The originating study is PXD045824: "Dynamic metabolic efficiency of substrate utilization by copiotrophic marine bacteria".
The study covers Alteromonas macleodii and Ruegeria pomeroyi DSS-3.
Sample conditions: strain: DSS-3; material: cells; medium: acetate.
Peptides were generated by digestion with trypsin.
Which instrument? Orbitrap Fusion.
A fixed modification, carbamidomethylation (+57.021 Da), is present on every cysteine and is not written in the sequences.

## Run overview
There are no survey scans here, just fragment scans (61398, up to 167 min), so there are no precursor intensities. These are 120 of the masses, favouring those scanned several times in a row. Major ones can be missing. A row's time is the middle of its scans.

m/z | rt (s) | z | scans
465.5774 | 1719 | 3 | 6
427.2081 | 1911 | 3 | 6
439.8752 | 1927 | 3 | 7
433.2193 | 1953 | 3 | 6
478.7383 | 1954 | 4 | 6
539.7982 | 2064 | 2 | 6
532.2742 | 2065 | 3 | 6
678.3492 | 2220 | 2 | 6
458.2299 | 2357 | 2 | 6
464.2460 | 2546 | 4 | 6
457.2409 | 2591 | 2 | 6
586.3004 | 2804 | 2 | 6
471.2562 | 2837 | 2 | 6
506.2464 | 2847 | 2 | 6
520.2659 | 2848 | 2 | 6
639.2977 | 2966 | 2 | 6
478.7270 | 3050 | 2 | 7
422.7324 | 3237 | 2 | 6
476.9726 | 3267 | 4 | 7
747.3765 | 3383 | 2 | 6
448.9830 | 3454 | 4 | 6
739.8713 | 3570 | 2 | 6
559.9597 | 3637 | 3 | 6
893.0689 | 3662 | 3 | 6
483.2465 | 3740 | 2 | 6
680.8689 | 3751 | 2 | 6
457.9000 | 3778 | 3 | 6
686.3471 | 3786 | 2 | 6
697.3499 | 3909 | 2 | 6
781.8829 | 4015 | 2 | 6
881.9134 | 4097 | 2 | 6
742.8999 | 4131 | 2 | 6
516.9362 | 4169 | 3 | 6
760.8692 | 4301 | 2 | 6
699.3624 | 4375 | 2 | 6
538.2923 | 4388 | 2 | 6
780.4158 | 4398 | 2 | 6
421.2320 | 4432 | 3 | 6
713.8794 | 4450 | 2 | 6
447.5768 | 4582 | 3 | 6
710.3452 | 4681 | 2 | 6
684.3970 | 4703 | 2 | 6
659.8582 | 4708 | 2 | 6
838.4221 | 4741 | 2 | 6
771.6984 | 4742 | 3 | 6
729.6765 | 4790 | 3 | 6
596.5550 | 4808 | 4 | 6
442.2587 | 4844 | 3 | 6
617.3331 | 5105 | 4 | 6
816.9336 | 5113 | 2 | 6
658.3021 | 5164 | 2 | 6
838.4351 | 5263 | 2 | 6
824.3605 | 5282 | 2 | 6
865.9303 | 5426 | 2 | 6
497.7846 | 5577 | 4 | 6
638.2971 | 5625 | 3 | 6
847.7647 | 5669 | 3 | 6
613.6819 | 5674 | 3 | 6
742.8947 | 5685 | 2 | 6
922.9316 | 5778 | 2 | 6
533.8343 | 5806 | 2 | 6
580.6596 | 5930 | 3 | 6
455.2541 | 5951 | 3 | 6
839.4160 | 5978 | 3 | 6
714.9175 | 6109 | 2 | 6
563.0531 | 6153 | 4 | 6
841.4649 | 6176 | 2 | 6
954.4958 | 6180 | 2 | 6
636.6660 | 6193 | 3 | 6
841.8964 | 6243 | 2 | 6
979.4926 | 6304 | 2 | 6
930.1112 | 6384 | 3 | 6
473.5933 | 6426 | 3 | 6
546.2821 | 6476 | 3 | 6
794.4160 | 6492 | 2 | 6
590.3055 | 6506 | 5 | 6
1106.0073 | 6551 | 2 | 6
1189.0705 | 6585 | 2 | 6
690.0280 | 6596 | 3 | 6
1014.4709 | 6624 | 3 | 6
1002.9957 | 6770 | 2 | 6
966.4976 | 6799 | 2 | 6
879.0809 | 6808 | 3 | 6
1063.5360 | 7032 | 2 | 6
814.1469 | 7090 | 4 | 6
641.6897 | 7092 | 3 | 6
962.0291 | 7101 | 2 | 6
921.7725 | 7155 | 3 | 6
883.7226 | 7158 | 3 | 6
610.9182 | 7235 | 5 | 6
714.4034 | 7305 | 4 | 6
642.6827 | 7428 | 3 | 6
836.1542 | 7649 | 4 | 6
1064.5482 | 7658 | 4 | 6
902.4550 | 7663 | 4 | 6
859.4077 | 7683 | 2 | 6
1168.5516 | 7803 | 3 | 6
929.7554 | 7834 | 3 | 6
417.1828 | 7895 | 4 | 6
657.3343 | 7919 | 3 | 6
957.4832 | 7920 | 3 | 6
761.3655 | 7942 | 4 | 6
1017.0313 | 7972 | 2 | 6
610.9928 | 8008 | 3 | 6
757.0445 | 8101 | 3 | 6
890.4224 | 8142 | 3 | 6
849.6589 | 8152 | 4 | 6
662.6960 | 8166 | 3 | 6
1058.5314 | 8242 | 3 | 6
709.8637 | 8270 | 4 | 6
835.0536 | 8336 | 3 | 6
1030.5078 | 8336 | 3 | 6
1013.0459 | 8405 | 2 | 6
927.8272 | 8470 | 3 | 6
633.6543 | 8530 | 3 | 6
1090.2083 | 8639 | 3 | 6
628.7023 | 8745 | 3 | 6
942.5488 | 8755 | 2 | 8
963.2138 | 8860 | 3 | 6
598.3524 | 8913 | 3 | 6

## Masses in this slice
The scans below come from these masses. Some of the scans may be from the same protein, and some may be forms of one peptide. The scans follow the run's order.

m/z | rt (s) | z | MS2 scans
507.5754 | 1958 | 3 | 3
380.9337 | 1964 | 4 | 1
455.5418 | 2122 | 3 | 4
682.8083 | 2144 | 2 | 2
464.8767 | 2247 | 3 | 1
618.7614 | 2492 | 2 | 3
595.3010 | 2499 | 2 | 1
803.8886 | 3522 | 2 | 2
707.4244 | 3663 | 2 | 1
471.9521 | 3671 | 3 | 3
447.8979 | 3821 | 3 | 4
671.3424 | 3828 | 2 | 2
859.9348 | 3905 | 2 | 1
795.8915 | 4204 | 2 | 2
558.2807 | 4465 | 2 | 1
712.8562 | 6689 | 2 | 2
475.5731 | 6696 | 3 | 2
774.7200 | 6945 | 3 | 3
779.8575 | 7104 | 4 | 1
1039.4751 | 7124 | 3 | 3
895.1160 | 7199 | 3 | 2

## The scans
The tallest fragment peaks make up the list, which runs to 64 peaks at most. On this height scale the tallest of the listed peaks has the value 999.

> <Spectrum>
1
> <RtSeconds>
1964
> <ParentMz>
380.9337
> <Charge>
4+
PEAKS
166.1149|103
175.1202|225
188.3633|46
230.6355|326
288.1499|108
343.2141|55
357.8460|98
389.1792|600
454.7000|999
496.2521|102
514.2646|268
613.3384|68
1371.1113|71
Rank 1: KAAEGGVMSDDERR
Certainty: 99%
Alternative assignments: none in contention
Ions assigned:
166.11	y2++
175.12	y1+
230.64	y3++
288.15	y4++
389.18	y6++
454.70	y7++
496.25	b6-H2O+
514.26	b6+
613.34	b7+

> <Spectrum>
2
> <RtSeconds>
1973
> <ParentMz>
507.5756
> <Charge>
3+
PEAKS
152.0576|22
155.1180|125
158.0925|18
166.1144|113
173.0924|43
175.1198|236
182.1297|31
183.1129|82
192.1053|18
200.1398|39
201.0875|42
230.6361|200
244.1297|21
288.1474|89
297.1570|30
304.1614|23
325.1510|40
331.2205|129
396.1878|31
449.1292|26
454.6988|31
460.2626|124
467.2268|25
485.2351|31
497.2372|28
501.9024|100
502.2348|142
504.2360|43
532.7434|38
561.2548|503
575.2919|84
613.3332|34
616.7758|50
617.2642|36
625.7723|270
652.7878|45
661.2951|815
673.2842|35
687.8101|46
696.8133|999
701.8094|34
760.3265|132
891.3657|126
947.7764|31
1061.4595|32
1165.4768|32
The same neutral mass as scan 1, at another charge and at about the same time. Shared peaks include scan 1's b7+, y1+, y2++, y3++, y4++ and y7++.
Rank 1: KAAEGGVMSDDERR
Certainty: 99%
Alternative assignments: none in contention
Ions assigned:
158.09	y1-NH3+
166.11	y2++
173.09	internal AE-CO
175.12	y1+
182.13	b2-H2O+
183.11	b2-NH3+
200.14	b2+
201.09	internal AE
230.64	y3++
288.15	y4++
331.22	y2+
454.70	y7++
460.26	y3+
497.24	b6-NH3+
501.90	p-NH3+++
502.23	p-NH3+++ iso1
504.24	y8++
532.74	y9++
561.25	y10++
575.29	y4+
613.33	b7+
616.78	y11-H2O++
617.26	y11-NH3++
625.77	y11++
652.79	y12-NH3++
661.30	y12++
673.28	y5-NH3+
687.81	y13-H2O++
696.81	y13++
760.33	y6-NH3+
891.37	y7-NH3+
1061.46	b11+

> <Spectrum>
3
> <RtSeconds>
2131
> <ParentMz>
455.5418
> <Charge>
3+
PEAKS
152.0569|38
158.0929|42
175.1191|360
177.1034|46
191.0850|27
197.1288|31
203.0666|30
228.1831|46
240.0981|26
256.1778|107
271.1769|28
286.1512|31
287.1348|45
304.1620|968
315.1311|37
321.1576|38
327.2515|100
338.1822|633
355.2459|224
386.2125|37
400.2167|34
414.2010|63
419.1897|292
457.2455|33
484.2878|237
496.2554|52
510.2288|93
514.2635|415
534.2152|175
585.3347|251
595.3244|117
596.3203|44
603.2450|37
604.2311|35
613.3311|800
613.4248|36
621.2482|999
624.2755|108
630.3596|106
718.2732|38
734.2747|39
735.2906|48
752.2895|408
Relative to scan 2, this peptide measures about 156.10 Da lighter. Recurring here: that scan's b7+ and y1+. Moved by the same mass: scan 2's y3+ to 304.16 (y2+ here), y4+ to 419.19 (y3+ here).
Rank 1: KAAEGGVMSDDER
Certainty: 99%
Alternative assignments: none in contention
Ions assigned:
158.09	y1-NH3+
175.12	y1+
203.07	internal SD
271.18	b3+
286.15	y2-H2O+
287.13	y2-NH3+
304.16	y2+
315.13	internal AEGG
400.22	b4+
419.19	y3+
457.25	b5+
496.26	b6-H2O+
514.26	b6+
534.22	y4+
585.33	a7+
595.32	b7-H2O+
613.33	b7+
621.25	y5+
734.27	y6-H2O+
752.29	y6+
Probable second peptide in the scan: RVVEEQNGDYR (3+, m/z 455.56): b2+ 256.18, y2+ 338.18, b3+ 355.25, b4+ 484.29, y4+ 510.23, y5+ 624.28

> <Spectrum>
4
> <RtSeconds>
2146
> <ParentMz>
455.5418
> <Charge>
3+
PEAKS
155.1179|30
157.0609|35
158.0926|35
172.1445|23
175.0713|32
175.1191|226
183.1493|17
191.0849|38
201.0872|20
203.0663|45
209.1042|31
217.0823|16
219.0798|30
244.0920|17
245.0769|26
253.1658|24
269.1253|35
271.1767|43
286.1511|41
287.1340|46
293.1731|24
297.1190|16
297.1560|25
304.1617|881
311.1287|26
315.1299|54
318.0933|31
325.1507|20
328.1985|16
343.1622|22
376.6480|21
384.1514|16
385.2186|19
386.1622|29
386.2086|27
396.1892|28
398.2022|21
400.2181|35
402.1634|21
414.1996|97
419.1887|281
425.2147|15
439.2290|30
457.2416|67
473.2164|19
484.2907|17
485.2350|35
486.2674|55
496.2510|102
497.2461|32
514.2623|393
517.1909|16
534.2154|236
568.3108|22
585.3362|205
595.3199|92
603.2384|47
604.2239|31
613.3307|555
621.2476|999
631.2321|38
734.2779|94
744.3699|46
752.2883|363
Same precursor as scan 3 and at about the same time. Shared peaks include scan 3's b6+, b7+, y1+, y2+, y3+, y4+, y5+ and y6+.
Rank 1: KAAEGGVMSDDER
Certainty: 99%
Alternative assignments: none in contention
Ions assigned:
158.09	y1-NH3+
172.14	a2+
175.07	internal SD-CO
175.12	y1+
191.08	internal MS-CO
201.09	internal AE
203.07	internal SD
217.08	internal DE-CO
219.08	internal MS
244.09	internal EGG
245.08	internal DE
253.17	b3-H2O+
271.18	b3+
286.15	y2-H2O+
287.13	y2-NH3+
304.16	y2+
311.13	y5++
315.13	internal AEGG
318.09	internal SDD
343.16	internal EGGV
376.65	y6++
400.22	b4+
402.16	y3-NH3+
419.19	y3+
439.23	b5-H2O+
457.24	b5+
486.27	a6+
496.25	b6-H2O+
514.26	b6+
517.19	y4-NH3+
534.22	y4+
585.34	a7+
595.32	b7-H2O+
603.24	y5-H2O+
604.22	y5-NH3+
613.33	b7+
621.25	y5+
734.28	y6-H2O+
744.37	b8+
752.29	y6+

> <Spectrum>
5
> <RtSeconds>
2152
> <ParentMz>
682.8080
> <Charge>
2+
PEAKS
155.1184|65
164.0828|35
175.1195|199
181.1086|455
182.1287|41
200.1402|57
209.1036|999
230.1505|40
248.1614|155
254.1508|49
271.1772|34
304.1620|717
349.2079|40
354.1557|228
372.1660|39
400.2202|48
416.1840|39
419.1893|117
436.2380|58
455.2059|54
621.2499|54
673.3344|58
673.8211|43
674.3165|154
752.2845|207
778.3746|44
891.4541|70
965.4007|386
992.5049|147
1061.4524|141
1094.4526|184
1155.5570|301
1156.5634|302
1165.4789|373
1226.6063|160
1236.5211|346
The same neutral mass as scan 3, in a different charge state and at about the same time. Recurring here: scan 3's b3+, b4+, y1+, y2+, y3+, y5+ and y6+.
Rank 1: KAAEGGVMSDDER
Certainty: 99%
Alternative assignments: none in contention
Ions assigned:
175.12	y1+
182.13	b2-H2O+
200.14	b2+
254.15	b3-NH3+
271.18	b3+
304.16	y2+
400.22	b4+
419.19	y3+
621.25	y5+
752.28	y6+
965.40	y9+
1061.45	b11+
1094.45	y10+
1165.48	y11+
1236.52	y12+

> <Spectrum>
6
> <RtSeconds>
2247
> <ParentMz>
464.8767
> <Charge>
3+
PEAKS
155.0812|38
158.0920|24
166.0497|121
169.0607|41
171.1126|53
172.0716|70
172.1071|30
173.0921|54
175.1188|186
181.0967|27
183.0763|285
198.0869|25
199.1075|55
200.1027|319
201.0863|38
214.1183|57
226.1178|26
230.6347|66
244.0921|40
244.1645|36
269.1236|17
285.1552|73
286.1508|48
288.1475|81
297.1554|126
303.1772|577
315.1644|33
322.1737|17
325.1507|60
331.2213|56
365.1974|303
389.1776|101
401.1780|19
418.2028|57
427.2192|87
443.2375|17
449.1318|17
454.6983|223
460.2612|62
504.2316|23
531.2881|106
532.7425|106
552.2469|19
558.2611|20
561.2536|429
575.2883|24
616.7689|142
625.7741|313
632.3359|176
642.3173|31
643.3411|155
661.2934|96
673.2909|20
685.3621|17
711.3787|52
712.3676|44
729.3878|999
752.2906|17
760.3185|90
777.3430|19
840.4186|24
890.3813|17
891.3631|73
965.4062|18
Against scan 2, the neutral mass is about 128.10 Da lighter. Recurring here: scan 2's y4+, y4++, y7++, y8++, y9++, y10++, y11++ and y12++.
Rank 1: AAEGGVMSDDERR
Certainty: 99%
Alternative assignments: none in contention
Ions assigned:
158.09	y1-NH3+
175.12	y1+
214.12	internal GGV
230.63	y3++
244.09	internal EGG
288.15	y4++
331.22	y2+
389.18	y6++
401.18	internal DER
443.24	y3-NH3+
449.13	internal MSDD
454.70	y7++
460.26	y3+
504.23	y8++
532.74	y9++
552.25	y10-H2O++
558.26	y4-NH3+
561.25	y10++
575.29	y4+
616.77	y11-H2O++
625.77	y11++
661.29	y12++
673.29	y5-NH3+
760.32	y6-NH3+
777.34	y6+
890.38	y7-H2O+
891.36	y7-NH3+
Probable second peptide in the scan: AQPTLDQR (2+, m/z 464.75): b2+ 200.10, b3+ 297.16, y2+ 303.18, y3+ 418.20, y4+ 531.29, y5+ 632.34, y6+ 729.39

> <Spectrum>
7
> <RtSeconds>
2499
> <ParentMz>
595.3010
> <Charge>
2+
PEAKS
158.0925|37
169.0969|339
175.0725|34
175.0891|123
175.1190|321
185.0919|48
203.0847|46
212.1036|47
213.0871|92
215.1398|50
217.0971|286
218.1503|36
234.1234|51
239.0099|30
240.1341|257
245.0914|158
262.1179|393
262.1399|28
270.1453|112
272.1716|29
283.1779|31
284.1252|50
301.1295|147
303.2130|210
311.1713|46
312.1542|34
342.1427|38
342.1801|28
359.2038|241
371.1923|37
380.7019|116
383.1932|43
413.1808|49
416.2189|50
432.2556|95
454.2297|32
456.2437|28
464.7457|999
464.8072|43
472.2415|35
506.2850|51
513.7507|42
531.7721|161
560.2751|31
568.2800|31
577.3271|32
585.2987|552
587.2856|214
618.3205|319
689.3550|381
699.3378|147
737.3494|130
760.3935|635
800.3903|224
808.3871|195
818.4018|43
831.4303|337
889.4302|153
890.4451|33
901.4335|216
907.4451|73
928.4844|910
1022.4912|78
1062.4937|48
Rank 1: FNPAAAGEEKR
Certainty: 99%
Alternative assignments: none in contention
Ions assigned:
158.09	y1-NH3+
169.10	internal PA
175.12	y1+
212.10	internal NP
234.12	a2+
240.13	internal PAA
245.09	b2-NH3+
262.12	b2+
303.21	y2+
311.17	internal PAAA
342.14	b3-NH3+
380.70	y7++
413.18	b4-NH3+
416.22	y8++
432.26	y3+
464.75	y9++
618.32	y5+
689.36	y6+
760.39	y7+
831.43	y8+
928.48	y9+
Probable second peptide in the scan: SSLTTNPEPSR (2+, m/z 594.79): b2+ 175.07, y3+ 359.20, y5+ 585.30, y6+ 699.34, y7+ 800.39, y8+ 901.43

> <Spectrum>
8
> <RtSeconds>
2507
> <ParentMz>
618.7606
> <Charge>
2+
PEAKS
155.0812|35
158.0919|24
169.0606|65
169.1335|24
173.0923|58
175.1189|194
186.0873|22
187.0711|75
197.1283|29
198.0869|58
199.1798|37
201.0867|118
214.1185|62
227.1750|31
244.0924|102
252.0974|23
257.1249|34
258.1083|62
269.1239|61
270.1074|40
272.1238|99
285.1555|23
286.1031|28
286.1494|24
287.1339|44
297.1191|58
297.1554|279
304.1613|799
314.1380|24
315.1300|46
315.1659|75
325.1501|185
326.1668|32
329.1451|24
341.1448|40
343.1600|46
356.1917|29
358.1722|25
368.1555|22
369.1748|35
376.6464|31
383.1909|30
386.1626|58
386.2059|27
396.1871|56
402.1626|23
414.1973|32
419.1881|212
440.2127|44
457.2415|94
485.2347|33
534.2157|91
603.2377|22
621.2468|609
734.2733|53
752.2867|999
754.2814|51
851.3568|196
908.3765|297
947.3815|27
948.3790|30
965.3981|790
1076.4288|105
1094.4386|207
Compared with scan 5, the neutral mass is about 128.09 Da lighter. The peaks in common include scan 5's y1+, y2+, y3+, y5+, y6+, y9+ and y10+. Moved by the same mass: scan 5's b4+ to 272.12 (b3+ here).
Rank 1: AAEGGVMSDDER
Certainty: 99%
Alternative assignments: none in contention
Ions assigned:
158.09	y1-NH3+
169.06	internal EG-H2O
173.09	internal AE-CO
175.12	y1+
187.07	internal EG
201.09	internal AE
214.12	internal GGV
244.09	internal EGG
258.11	internal AEG
272.12	b3+
286.15	y2-H2O+
287.13	y2-NH3+
304.16	y2+
315.13	internal AEGG
329.15	b4+
343.16	internal EGGV
358.17	a5+
368.16	b5-H2O+
376.65	y6++
386.16	b5+
402.16	y3-NH3+
419.19	y3+
457.24	a6+
485.23	b6+
534.22	y4+
603.24	y5-H2O+
621.25	y5+
734.27	y6-H2O+
752.29	y6+
851.36	y7+
908.38	y8+
947.38	y9-H2O+
948.38	y9-NH3+
965.40	y9+
1076.43	y10-H2O+
1094.44	y10+

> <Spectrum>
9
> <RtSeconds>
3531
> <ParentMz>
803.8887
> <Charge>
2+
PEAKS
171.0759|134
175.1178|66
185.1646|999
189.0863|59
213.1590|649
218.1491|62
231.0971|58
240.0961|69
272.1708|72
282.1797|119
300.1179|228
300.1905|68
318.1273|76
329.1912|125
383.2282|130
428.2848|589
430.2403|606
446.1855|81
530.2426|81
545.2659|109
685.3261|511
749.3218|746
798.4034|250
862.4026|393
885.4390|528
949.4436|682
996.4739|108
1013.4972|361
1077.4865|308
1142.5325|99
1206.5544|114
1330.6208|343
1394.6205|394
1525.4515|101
Rank 1: LVSTEQSLGM[Oxidation]DTGPR
Certainty: 99%
Alternative assignments: none in contention
Ions assigned:
171.08	internal ST-H2O
175.12	y1+
185.16	a2+
189.09	internal ST
213.16	b2+
231.10	internal TE
272.17	y2+
282.18	b3-H2O+
300.12	internal STE-H2O
300.19	b3+
318.13	internal STE
329.19	y3+
383.23	b4-H2O+
430.24	y4+
446.19	internal STEQ
530.24	y10-H2O++
545.27	y5+
685.33	y7-CH4SO+
749.32	y7+
798.40	y8-CH4SO+
862.40	y8+
885.44	y9-CH4SO+
949.44	y9+
1013.50	y10-CH4SO+
1077.49	y10+
1142.53	y11-CH4SO+
1206.55	y11+
1330.62	y13-CH4SO+
1394.62	y13+

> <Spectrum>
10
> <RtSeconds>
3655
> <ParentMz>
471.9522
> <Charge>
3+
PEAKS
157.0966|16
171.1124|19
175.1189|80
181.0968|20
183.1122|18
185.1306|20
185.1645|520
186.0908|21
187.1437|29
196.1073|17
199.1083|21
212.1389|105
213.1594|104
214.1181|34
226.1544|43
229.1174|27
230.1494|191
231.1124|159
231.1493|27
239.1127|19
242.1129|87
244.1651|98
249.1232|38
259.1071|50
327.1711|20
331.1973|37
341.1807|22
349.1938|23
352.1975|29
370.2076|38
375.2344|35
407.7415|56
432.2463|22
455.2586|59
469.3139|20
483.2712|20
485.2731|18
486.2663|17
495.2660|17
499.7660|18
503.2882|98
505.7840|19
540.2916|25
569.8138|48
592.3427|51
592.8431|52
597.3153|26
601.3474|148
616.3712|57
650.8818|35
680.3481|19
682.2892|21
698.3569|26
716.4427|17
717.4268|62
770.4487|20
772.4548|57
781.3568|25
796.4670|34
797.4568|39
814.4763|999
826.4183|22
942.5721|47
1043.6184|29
Rank 1: LVGTTKPTIQSIR
Certainty: 99%
Alternative assignments: none in contention
Ions assigned:
157.10	internal VG
171.11	internal PT-CO
175.12	y1+
181.10	internal PT-H2O
185.16	a2+
199.11	internal PT
212.14	internal TK-H2O
213.16	b2+
226.15	internal KP
230.15	internal TK
331.20	internal TTK
375.23	y3+
407.74	y7++
486.27	y4-NH3+
503.29	y4+
592.34	y11-H2O++
592.84	y11-H2O++ iso1
601.35	y11++
616.37	y5+
650.88	y12++
717.43	y6+
796.47	y7-H2O+
797.46	y7-NH3+
814.48	y7+
942.57	y8+
1043.62	y9+

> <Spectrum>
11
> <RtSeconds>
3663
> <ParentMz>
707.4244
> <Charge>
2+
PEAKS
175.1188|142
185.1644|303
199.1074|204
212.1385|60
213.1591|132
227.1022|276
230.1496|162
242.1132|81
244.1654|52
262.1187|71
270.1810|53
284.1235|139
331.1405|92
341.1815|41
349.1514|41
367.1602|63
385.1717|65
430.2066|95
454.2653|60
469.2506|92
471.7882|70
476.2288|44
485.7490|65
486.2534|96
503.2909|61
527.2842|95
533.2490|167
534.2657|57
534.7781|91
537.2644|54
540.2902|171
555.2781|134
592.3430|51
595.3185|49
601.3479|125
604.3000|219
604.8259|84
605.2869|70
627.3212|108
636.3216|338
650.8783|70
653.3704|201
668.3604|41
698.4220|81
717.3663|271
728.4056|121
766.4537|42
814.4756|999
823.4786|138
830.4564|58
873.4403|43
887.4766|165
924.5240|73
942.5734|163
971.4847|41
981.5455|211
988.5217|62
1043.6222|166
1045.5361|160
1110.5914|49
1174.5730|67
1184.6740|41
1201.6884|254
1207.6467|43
The same neutral mass as scan 10, in a different charge state and at about the same time. The peaks in common include that scan's b2+, y1+, y4+, y7+, y8+, y9+, y11++ and y12++.
Rank 1: LVGTTKPTIQSIR
Certainty: 99%
Alternative assignments: none in contention
Ions assigned:
175.12	y1+
185.16	a2+
213.16	b2+
270.18	b3+
454.27	b5-H2O+
471.79	y8++
503.29	y4+
527.28	internal PTIQS
592.34	y11-H2O++
601.35	y11++
650.88	y12++
698.42	p-H2O++
814.48	y7+
942.57	y8+
1043.62	y9+
1184.67	y11-NH3+
1201.69	y11+
Probable second peptide in the scan: AAPEGTGIIAGGPM[Oxidation]R (2+, m/z 707.36): y4+ 476.23, y5+ 533.25, y7+ 717.37, y8+ 830.46, y9+ 887.48, y10+ 988.52

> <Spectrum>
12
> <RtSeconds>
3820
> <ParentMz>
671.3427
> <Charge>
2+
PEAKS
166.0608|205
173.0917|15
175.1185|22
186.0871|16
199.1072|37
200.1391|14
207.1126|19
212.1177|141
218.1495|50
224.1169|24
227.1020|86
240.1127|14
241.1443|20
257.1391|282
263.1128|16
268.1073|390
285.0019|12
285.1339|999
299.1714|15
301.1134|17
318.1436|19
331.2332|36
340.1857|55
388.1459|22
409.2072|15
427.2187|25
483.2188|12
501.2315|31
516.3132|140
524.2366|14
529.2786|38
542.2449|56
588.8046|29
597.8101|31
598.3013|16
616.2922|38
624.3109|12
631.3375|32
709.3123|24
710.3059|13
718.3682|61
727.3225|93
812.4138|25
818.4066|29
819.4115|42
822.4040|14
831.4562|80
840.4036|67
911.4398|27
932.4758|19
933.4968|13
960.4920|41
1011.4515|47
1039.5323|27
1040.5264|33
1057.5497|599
Rank 1: FHPELSDGQIAK
Certainty: 99%
Alternative assignments: none in contention
Ions assigned:
186.09	internal GQ
199.11	internal PE-CO
200.14	y2-H2O+
218.15	y2+
227.10	internal PE
257.14	a2+
285.13	b2+
299.17	internal GQI
301.11	internal DGQ
331.23	y3+
340.19	internal PEL
388.15	internal SDGQ
427.22	internal PELS
516.31	y5+
529.28	y10++
542.24	internal PELSD
588.80	y11-H2O++
597.81	y11++
624.31	b5+
631.34	y6+
718.37	y7+
831.46	y8+
960.49	y9+
1011.45	b9+
1039.53	y10-H2O+
1040.53	y10-NH3+
1057.55	y10+

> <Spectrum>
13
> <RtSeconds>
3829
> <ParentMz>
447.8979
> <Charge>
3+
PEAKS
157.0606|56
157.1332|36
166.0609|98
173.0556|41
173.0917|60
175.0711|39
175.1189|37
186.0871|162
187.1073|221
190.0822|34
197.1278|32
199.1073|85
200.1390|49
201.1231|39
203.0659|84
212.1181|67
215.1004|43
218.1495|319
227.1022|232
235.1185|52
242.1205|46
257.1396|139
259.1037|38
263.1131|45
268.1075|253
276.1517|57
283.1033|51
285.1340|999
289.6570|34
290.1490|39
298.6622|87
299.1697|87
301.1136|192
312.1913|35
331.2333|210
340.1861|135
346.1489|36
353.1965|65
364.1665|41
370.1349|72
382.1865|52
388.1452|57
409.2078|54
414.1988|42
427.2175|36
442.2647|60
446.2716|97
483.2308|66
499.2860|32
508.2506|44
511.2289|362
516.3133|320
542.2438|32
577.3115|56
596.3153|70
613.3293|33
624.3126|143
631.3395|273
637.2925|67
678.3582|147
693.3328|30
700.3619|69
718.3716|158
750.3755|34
The same neutral mass as scan 12, at another charge and at about the same time. Recurring here: that scan's b2+, b5+, y2+, y3+, y5+, y6+ and y7+.
Rank 1: FHPELSDGQIAK
Certainty: 99%
Alternative assignments: none in contention
Ions assigned:
173.06	internal DG
175.07	internal SD-CO
186.09	internal GQ
199.11	internal PE-CO
200.14	y2-H2O+
201.12	y2-NH3+
203.07	internal SD
218.15	y2+
227.10	internal PE
235.12	internal HP
257.14	a2+
285.13	b2+
299.17	internal GQI
301.11	internal DGQ
331.23	y3+
340.19	internal PEL
382.19	b3+
388.15	internal SDGQ
414.20	internal DGQI
427.22	internal PELS
442.26	y4-NH3+
483.23	a4+
499.29	y5-NH3+
511.23	b4+
516.31	y5+
542.24	internal PELSD
596.32	a5+
613.33	y6-H2O+
624.31	b5+
631.34	y6+
693.33	b6-H2O+
700.36	y7-H2O+
718.37	y7+

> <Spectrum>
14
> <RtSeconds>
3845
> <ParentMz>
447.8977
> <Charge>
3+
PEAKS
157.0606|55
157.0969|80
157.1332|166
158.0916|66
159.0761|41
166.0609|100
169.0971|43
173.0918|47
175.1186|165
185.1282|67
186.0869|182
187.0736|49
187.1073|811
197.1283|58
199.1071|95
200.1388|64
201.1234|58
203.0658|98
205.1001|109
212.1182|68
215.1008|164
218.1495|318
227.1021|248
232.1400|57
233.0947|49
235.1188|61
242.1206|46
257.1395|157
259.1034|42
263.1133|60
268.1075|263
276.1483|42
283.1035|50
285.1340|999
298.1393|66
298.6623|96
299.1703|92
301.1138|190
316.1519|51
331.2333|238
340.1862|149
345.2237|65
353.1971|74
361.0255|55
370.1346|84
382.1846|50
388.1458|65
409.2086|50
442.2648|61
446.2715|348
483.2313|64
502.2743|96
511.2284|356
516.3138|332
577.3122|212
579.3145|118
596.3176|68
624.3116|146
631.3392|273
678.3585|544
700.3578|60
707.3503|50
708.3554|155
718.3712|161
The same neutral mass as scan 12, at another charge and at about the same time. Shared peaks include that scan's b2+, b5+, y2+, y3+, y5+, y6+ and y7+.
Rank 1: FHPELSDGQIAK
Certainty: 99%
Alternative assignments: none in contention
Ions assigned:
200.14	y2-H2O+
201.12	y2-NH3+
218.15	y2+
257.14	a2+
285.13	b2+
298.14	internal LSD-H2O
299.17	internal GQI
301.11	internal DGQ
316.15	internal LSD
331.23	y3+
340.19	internal PEL
382.18	b3+
388.15	internal SDGQ
442.26	y4-NH3+
483.23	a4+
511.23	b4+
516.31	y5+
596.32	a5+
624.31	b5+
631.34	y6+
700.36	y7-H2O+
718.37	y7+

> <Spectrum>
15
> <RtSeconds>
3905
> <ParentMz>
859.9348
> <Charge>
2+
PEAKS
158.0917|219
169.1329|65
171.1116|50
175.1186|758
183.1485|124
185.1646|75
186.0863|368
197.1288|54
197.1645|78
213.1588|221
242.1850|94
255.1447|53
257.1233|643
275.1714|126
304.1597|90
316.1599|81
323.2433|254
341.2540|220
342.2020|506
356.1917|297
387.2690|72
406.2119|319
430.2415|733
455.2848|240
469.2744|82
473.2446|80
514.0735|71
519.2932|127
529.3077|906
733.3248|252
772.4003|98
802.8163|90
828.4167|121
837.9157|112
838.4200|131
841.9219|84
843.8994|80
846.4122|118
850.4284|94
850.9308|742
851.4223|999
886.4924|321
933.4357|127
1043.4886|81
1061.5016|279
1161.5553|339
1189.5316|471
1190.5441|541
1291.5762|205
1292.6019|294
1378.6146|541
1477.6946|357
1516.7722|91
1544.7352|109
Rank 1: KLVSTEQSLGMDTGPR
Certainty: 90%
Alternative assignments: none in contention
Ions assigned:
158.09	y1-NH3+
171.11	internal LG
175.12	y1+
185.16	internal LV-CO
213.16	internal LV
242.19	b2+
255.14	y2-NH3+
323.24	b3-H2O+
341.25	b3+
430.24	y4+
733.32	y7+
828.42	y8-H2O+
846.41	y8+
850.93	p-H2O++
851.42	p-NH3++
933.44	y9+
1043.49	y10-H2O+
1061.50	y10+
1190.54	y11+
1291.58	y12+
1378.61	y13+
1477.69	y14+
1516.77	a15+
1544.74	b15+

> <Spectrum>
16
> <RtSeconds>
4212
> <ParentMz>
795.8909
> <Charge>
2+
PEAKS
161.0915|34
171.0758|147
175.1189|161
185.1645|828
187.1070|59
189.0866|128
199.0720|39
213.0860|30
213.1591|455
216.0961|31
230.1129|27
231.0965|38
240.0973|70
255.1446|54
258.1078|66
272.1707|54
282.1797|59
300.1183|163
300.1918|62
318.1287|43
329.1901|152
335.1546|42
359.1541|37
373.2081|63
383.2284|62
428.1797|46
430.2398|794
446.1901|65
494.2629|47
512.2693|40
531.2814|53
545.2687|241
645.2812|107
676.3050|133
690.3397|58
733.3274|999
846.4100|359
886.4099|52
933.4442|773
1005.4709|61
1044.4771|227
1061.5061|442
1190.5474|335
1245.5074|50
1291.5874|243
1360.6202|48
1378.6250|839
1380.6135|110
Relative to scan 9, this peptide measures about 16.00 Da lighter. Shared peaks include scan 9's b2+, b3+, y1+, y2+, y3+, y4+ and y5+. Shifted by that mass: that scan's y7+ to 733.33, y8+ to 846.41, y9+ to 933.44, y10+ to 1061.51, y11+ to 1190.55.
Rank 1: LVSTEQSLGMDTGPR
Certainty: 99%
Alternative assignments: none in contention
Ions assigned:
161.09	internal ST-CO
171.08	internal ST-H2O
175.12	y1+
185.16	a2+
187.11	internal VS
189.09	internal ST
213.09	internal TE-H2O
213.16	b2+
216.10	internal QS
230.11	internal EQ-CO
231.10	internal TE
240.10	internal EQ-H2O
255.14	y2-NH3+
258.11	internal EQ
272.17	y2+
282.18	b3-H2O+
300.12	internal STE-H2O
300.19	b3+
318.13	internal STE
329.19	y3+
359.15	internal TEQ
383.23	b4-H2O+
430.24	y4+
446.19	internal STEQ
512.27	b5-H2O+
545.27	y5+
676.31	y6+
733.33	y7+
846.41	y8+
933.44	y9+
1044.48	y10-NH3+
1061.51	y10+
1190.55	y11+
1291.59	y12+
1360.62	y13-H2O+
1378.63	y13+

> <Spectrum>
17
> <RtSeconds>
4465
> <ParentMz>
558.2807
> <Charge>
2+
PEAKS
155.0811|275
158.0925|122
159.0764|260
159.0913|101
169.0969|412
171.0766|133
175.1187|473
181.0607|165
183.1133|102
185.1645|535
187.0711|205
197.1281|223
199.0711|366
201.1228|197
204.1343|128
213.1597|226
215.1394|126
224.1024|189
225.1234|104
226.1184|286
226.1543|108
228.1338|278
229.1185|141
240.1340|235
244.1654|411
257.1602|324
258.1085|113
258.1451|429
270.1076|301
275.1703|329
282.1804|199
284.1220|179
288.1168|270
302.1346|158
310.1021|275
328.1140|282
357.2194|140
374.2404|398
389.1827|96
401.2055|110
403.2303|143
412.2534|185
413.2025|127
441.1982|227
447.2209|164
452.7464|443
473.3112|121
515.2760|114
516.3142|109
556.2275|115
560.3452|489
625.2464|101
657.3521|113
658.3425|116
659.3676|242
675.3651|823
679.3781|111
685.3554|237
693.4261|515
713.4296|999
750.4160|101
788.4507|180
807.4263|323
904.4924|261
Rank 1: [Gln->pyro-Glu]-QSELDSVVQK
Certainty: 99%
Alternative assignments: none in contention
Ions assigned:
171.08	a2+
181.06	b2-H2O+
199.07	b2+
257.16	y2-H2O+
258.15	y2-NH3+
275.17	y2+
284.12	internal DSV-H2O
302.13	internal DSV
310.10	b3-H2O+
328.11	b3+
357.22	y3-NH3+
374.24	y3+
401.21	internal DSVV
413.20	a4+
441.20	b4+
473.31	y4+
556.23	b5+
560.35	y5+
625.25	b6-H2O+
657.35	y6-H2O+
658.34	y6-NH3+
675.37	y6+
788.45	y7+

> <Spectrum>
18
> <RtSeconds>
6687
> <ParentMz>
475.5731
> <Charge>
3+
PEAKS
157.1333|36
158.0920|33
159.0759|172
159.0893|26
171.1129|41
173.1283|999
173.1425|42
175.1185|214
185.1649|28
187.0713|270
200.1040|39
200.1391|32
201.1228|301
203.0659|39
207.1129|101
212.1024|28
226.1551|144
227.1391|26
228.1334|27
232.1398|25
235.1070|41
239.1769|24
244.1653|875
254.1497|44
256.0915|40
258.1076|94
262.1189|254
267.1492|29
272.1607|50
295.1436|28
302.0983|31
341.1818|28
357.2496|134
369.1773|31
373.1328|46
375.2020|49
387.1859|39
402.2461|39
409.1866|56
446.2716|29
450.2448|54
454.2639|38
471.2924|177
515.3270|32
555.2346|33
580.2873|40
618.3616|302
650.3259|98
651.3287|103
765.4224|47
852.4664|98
Rank 1: SIADADSFFNLPK
Certainty: 99%
Alternative assignments: none in contention
Ions assigned:
159.08	internal AD-CO
173.13	a2+
187.07	internal AD
200.14	internal NL-CO
201.12	b2+
203.07	internal DS
207.11	internal SF-CO
226.16	y2-H2O+
227.14	y2-NH3+
228.13	internal NL
235.11	internal SF
244.17	y2+
254.15	b3-H2O+
258.11	internal ADA
262.12	internal FN
267.15	internal FF-CO
272.16	b3+
295.14	internal FF
302.10	internal DAD
357.25	y3+
369.18	b4-H2O+
373.13	internal ADAD
375.20	internal FNL
387.19	b4+
409.19	internal FFN
454.26	y4-NH3+
471.29	y4+
555.23	b6-H2O+
618.36	y5+
765.42	y6+
852.47	y7+

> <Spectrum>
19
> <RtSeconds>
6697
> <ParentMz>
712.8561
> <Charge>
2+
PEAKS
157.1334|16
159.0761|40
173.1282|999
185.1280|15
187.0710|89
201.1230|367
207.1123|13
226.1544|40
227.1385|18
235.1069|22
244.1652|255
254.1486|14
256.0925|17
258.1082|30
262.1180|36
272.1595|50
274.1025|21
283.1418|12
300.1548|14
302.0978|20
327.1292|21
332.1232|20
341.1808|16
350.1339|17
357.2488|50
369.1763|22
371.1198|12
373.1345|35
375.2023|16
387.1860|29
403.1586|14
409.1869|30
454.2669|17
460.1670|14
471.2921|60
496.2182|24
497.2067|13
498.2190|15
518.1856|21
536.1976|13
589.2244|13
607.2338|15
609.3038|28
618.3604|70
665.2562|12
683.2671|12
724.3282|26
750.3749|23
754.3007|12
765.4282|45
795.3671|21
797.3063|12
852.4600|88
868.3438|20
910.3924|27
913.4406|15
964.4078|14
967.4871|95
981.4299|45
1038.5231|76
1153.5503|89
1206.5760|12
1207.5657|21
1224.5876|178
The same neutral mass as scan 18, at another charge and at about the same time. The peaks in common include scan 18's b3+, b4+, y2+, y3+, y4+, y5+, y6+ and y7+.
Rank 1: SIADADSFFNLPK
Certainty: 99%
Alternative assignments: none in contention
Ions assigned:
157.13	internal IA-CO
159.08	internal AD-CO
173.13	a2+
185.13	internal IA
187.07	internal AD
201.12	b2+
207.11	internal SF-CO
226.15	y2-H2O+
227.14	y2-NH3+
235.11	internal SF
244.17	y2+
254.15	b3-H2O+
256.09	internal ADS-H2O
258.11	internal ADA
262.12	internal FN
272.16	b3+
274.10	internal ADS
300.15	internal IAD
302.10	internal DAD
332.12	internal DSF-H2O
350.13	internal DSF
357.25	y3+
369.18	b4-H2O+
373.13	internal ADAD
375.20	internal FNL
387.19	b4+
409.19	internal FFN
454.27	y4-NH3+
471.29	y4+
496.22	internal SFFN
618.36	y5+
765.43	y6+
852.46	y7+
967.49	y8+
1038.52	y9+
1153.55	y10+
1206.58	y11-H2O+
1207.57	y11-NH3+
1224.59	y11+

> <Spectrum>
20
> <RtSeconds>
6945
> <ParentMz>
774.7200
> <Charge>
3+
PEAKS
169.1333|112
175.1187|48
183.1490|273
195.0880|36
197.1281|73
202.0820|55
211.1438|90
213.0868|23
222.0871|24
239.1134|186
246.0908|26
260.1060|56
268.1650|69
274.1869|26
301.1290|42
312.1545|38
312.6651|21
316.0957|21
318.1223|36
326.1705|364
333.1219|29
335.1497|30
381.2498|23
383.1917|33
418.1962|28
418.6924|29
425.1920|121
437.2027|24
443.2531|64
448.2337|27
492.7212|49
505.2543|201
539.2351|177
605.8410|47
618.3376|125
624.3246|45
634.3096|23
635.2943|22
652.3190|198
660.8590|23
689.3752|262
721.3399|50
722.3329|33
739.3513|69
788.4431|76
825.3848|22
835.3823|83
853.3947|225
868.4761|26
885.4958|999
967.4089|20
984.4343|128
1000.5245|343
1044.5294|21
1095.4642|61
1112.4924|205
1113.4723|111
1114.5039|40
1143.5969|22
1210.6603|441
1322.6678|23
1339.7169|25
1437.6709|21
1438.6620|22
Rank 1: THWNISNMQPIDPVALGLCR
Certainty: 99%
Alternative assignments: none in contention
Ions assigned:
169.13	internal PV-CO
175.12	y1+
183.15	internal PI-CO
197.13	internal PV
202.08	internal SN
211.14	internal PI
213.09	internal DP
239.11	b2+
246.09	internal NM
260.11	internal MQ
268.17	internal PVA
301.13	internal WN
312.15	internal DPV
318.12	y2-NH3+
326.17	internal PID
333.12	internal SNM
335.15	y2+
381.25	internal PVAL
383.19	internal DPVA
418.20	b7-H2O++
425.19	b3+
443.25	y8++
448.23	y3+
492.72	b8++
505.25	y4+
539.24	b4+
618.34	y5+
624.32	a5+
634.31	b5-H2O+
635.29	b5-NH3+
652.32	b5+
660.86	y12-H2O++
689.38	y6+
721.34	b6-H2O+
739.35	b6+
788.44	y7+
835.38	b7-H2O+
853.39	b7+
868.48	y8-NH3+
885.50	y8+
967.41	b8-NH3+
984.43	b8+
1000.52	y9+
1095.46	b9-NH3+
1112.49	b9+
1210.66	y11+

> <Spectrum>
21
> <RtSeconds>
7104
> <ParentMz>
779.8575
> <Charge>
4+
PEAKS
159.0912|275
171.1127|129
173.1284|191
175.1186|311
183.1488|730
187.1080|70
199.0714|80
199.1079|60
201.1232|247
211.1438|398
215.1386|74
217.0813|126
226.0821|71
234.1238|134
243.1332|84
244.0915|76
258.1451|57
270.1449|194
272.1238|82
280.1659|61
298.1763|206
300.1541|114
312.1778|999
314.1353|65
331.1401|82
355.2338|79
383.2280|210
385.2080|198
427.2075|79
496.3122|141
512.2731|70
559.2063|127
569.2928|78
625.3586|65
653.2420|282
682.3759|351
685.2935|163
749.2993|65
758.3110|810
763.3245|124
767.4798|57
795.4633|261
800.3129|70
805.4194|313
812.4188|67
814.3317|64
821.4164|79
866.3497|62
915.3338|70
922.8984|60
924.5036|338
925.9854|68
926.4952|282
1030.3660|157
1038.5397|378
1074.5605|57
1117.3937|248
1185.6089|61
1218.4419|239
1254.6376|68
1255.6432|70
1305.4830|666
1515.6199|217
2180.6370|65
Rank 1: IPTAIEGLENFSLSEPISTSDDDEEDHR
Certainty: 95%
Alternative assignments: none in contention
Ions assigned:
171.11	internal GL
173.13	internal SL-CO
175.12	y1+
183.15	a2+
199.07	internal SE-H2O
199.11	internal PT
201.12	internal SL
211.14	b2+
215.14	internal IE-CO
217.08	internal SE
226.08	internal EN-H2O
243.13	internal IE
244.09	internal EN
270.14	internal PTA
280.17	internal PIS-H2O
298.18	internal PIS
300.15	internal IEG
312.18	y2+
314.14	internal SEP
355.23	a4+
383.23	b4+
427.21	y3+
496.31	b5+
512.27	internal PTAIE
559.21	y9++
569.29	internal PTAIEG
625.36	b6+
653.24	y11++
682.38	b7+
685.29	y5+
749.30	y13-H2O++
758.31	y13++
795.46	b8+
800.31	y6+
814.33	y14-NH3++
866.35	y15++
915.33	y7+
922.90	y16++
924.50	b9+
1030.37	y8+
1038.54	b10+
1117.39	y9+
1185.61	b11+
1218.44	y10+
1254.64	b12-H2O+
1255.64	b12-H2O+ iso1
1305.48	y11+
1515.62	y13+

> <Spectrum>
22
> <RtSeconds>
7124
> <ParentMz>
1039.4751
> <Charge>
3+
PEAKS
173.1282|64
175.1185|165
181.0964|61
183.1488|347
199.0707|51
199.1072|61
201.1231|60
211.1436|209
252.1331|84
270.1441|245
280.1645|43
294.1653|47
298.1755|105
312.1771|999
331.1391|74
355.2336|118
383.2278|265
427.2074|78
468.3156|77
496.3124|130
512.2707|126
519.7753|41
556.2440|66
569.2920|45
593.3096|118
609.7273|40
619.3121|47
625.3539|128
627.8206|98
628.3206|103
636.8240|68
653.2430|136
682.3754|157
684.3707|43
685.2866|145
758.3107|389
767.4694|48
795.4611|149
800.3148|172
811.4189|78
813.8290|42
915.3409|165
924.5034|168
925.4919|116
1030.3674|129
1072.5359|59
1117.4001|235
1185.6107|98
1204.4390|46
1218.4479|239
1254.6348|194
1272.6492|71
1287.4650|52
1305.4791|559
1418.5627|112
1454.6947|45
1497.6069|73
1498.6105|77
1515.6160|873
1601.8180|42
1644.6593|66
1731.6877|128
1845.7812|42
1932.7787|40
The same neutral mass as scan 21, in a different charge state and at about the same time. The peaks in common include scan 21's y7+, y8+, y9+, y10+, y11+, y11++, y13+ and y13++.
Rank 1: IPTAIEGLENFSLSEPISTSDDDEEDHR
Certainty: 80%
Alternative assignments: PITAIEGLENFSLSEPISTSDDDEEDHR, probability 15%
Ions assigned, taking the likeliest candidate:
173.13	internal SL-CO
175.12	y1+
181.10	internal PT-H2O
183.15	a2+
199.11	internal PT
201.12	internal SL
211.14	b2+
252.13	internal PTA-H2O
270.14	internal PTA
280.16	internal PIS-H2O
294.17	y2-H2O+
298.18	internal PIS
312.18	y2+
355.23	a4+
383.23	b4+
427.21	y3+
468.32	a5+
496.31	b5+
512.27	internal PTAIE
556.24	y4+
569.29	internal PTAIEG
609.73	y10++
625.35	b6+
653.24	y11++
682.38	b7+
685.29	y5+
758.31	y13++
767.47	a8+
795.46	b8+
800.31	y6+
813.83	y14-H2O++
915.34	y7+
924.50	b9+
1030.37	y8+
1117.40	y9+
1185.61	b11+
1218.45	y10+
1254.63	b12-H2O+
1272.65	b12+
1287.47	y11-H2O+
1305.48	y11+
1418.56	y12+
1497.61	y13-H2O+
1498.61	y13-H2O+ iso1
1515.62	y13+
1644.66	y14+
1731.69	y15+

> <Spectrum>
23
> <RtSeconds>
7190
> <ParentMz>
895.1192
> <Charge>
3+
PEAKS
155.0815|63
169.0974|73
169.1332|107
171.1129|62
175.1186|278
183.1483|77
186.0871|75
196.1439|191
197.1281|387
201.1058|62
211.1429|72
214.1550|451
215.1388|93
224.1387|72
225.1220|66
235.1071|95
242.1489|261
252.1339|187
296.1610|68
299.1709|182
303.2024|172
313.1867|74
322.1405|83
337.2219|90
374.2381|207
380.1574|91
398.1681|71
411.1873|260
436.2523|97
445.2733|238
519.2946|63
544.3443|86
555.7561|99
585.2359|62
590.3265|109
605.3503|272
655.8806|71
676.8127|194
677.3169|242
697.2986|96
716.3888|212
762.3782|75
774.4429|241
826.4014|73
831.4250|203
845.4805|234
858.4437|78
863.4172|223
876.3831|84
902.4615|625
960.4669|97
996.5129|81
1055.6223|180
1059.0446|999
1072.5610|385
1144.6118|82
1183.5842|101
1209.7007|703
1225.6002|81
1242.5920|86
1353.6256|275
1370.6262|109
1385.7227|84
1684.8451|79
Rank 1: QIADFVGMHELEIQGIADGDVAAGVK
Certainty: 90%
Alternative assignments: none in contention
Ions assigned:
171.11	internal GI
186.09	internal QG
214.16	a2+
224.14	b2-H2O+
225.12	b2-NH3+
242.15	b2+
296.16	b3-NH3+
299.17	internal IQG
303.20	y3+
313.19	b3+
374.24	y4+
411.19	b4-NH3+
445.27	y5+
544.34	y6+
555.76	b10-H2O++
676.81	b12-H2O++
677.32	b12-NH3++
716.39	y8+
826.40	b15-NH3++
831.43	y9+
902.46	y10+
1072.56	y12+
1183.58	y13-NH3+
1353.63	b12-NH3+
1370.63	b12+
1684.85	y17+

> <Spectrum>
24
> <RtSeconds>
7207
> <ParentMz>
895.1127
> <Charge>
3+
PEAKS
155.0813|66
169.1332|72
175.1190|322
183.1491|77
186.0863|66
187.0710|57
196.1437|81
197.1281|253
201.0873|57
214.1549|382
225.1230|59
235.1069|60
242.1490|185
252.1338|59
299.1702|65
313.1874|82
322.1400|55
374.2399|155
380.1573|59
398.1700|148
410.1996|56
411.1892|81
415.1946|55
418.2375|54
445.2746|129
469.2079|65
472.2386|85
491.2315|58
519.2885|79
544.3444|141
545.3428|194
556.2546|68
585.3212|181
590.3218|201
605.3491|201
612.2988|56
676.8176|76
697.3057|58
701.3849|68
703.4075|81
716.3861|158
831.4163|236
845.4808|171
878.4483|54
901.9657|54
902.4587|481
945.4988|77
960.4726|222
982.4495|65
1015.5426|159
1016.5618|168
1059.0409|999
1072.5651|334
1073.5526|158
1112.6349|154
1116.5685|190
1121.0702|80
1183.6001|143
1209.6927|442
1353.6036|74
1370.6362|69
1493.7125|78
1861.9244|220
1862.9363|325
Same precursor as scan 23 and at about the same time. The peaks in common include that scan's b12+, y4+, y5+, y6+, y8+, y9+, y10+ and y12+.
Rank 1: QIADFVGMHELEIQGIADGDVAAGVK
Certainty: 90%
Alternative assignments: none in contention
Ions assigned:
214.15	a2+
225.12	b2-NH3+
242.15	b2+
299.17	internal IQG
313.19	b3+
374.24	y4+
410.20	b4-H2O+
411.19	b4-NH3+
445.27	y5+
491.23	b9-H2O++
544.34	y6+
556.25	b10-NH3++
612.30	b11-H2O++
676.82	b12-H2O++
716.39	y8+
831.42	y9+
902.46	y10+
982.45	b9-NH3+
1015.54	y11+
1072.57	y12+
1183.60	y13-NH3+
1353.60	b12-NH3+
1370.64	b12+

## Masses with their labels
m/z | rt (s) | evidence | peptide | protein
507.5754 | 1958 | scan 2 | KAAEGGVMSDDERR | Cytoplasmic protein (Q5LMJ7)
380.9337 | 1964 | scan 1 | KAAEGGVMSDDERR | Cytoplasmic protein (Q5LMJ7)
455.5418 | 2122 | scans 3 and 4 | KAAEGGVMSDDER | Cytoplasmic protein (Q5LMJ7)
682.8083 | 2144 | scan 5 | KAAEGGVMSDDER | Cytoplasmic protein (Q5LMJ7)
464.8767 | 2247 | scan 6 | AAEGGVMSDDERR | Cytoplasmic protein (Q5LMJ7)
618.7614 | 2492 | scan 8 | AAEGGVMSDDER | Cytoplasmic protein (Q5LMJ7)
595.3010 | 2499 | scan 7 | FNPAAAGEEKR | Cytoplasmic protein (Q5LMJ7)
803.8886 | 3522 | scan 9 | LVSTEQSLGM[Oxidation]DTGPR | Cytoplasmic protein (Q5LMJ7)
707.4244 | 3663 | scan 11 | LVGTTKPTIQSIR | Cytoplasmic protein (Q5LMJ7)
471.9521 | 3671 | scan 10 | LVGTTKPTIQSIR | Cytoplasmic protein (Q5LMJ7)
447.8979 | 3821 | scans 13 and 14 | FHPELSDGQIAK | Cytoplasmic protein (Q5LMJ7)
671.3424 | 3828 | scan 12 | FHPELSDGQIAK | Cytoplasmic protein (Q5LMJ7)
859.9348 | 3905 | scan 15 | KLVSTEQSLGMDTGPR | Cytoplasmic protein (Q5LMJ7)
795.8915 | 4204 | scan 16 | LVSTEQSLGMDTGPR | Cytoplasmic protein (Q5LMJ7)
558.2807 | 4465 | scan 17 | [Gln->pyro-Glu]-QSELDSVVQK | Cytoplasmic protein (Q5LMJ7)
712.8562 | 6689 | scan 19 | SIADADSFFNLPK | Cytoplasmic protein (Q5LMJ7)
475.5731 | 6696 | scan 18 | SIADADSFFNLPK | Cytoplasmic protein (Q5LMJ7)
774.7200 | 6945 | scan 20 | THWNISNMQPIDPVALGLCR | Cytoplasmic protein (Q5LMJ7)
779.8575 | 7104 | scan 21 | IPTAIEGLENFSLSEPISTSDDDEEDHR | Cytoplasmic protein (Q5LMJ7)
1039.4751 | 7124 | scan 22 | IPTAIEGLENFSLSEPISTSDDDEEDHR (uncertain) | Cytoplasmic protein (Q5LMJ7), if the peptide is right
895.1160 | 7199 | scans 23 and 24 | QIADFVGMHELEIQGIADGDVAAGVK | Cytoplasmic protein (Q5LMJ7)

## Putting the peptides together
- Scans 1, 2, 3, 4, 5, 6, 7, 8, 9, 10, 11, 12, 13, 14, 15, 16, 17, 18, 19, 20, 21, 23 and 24: 14 peptides of Cytoplasmic protein (SPO3566, Q5LMJ7). These scans cover residues 24-49, 79-89, 113-137, 140-169 and 174-244 of its 258 residues. Scan 22 may belong here too.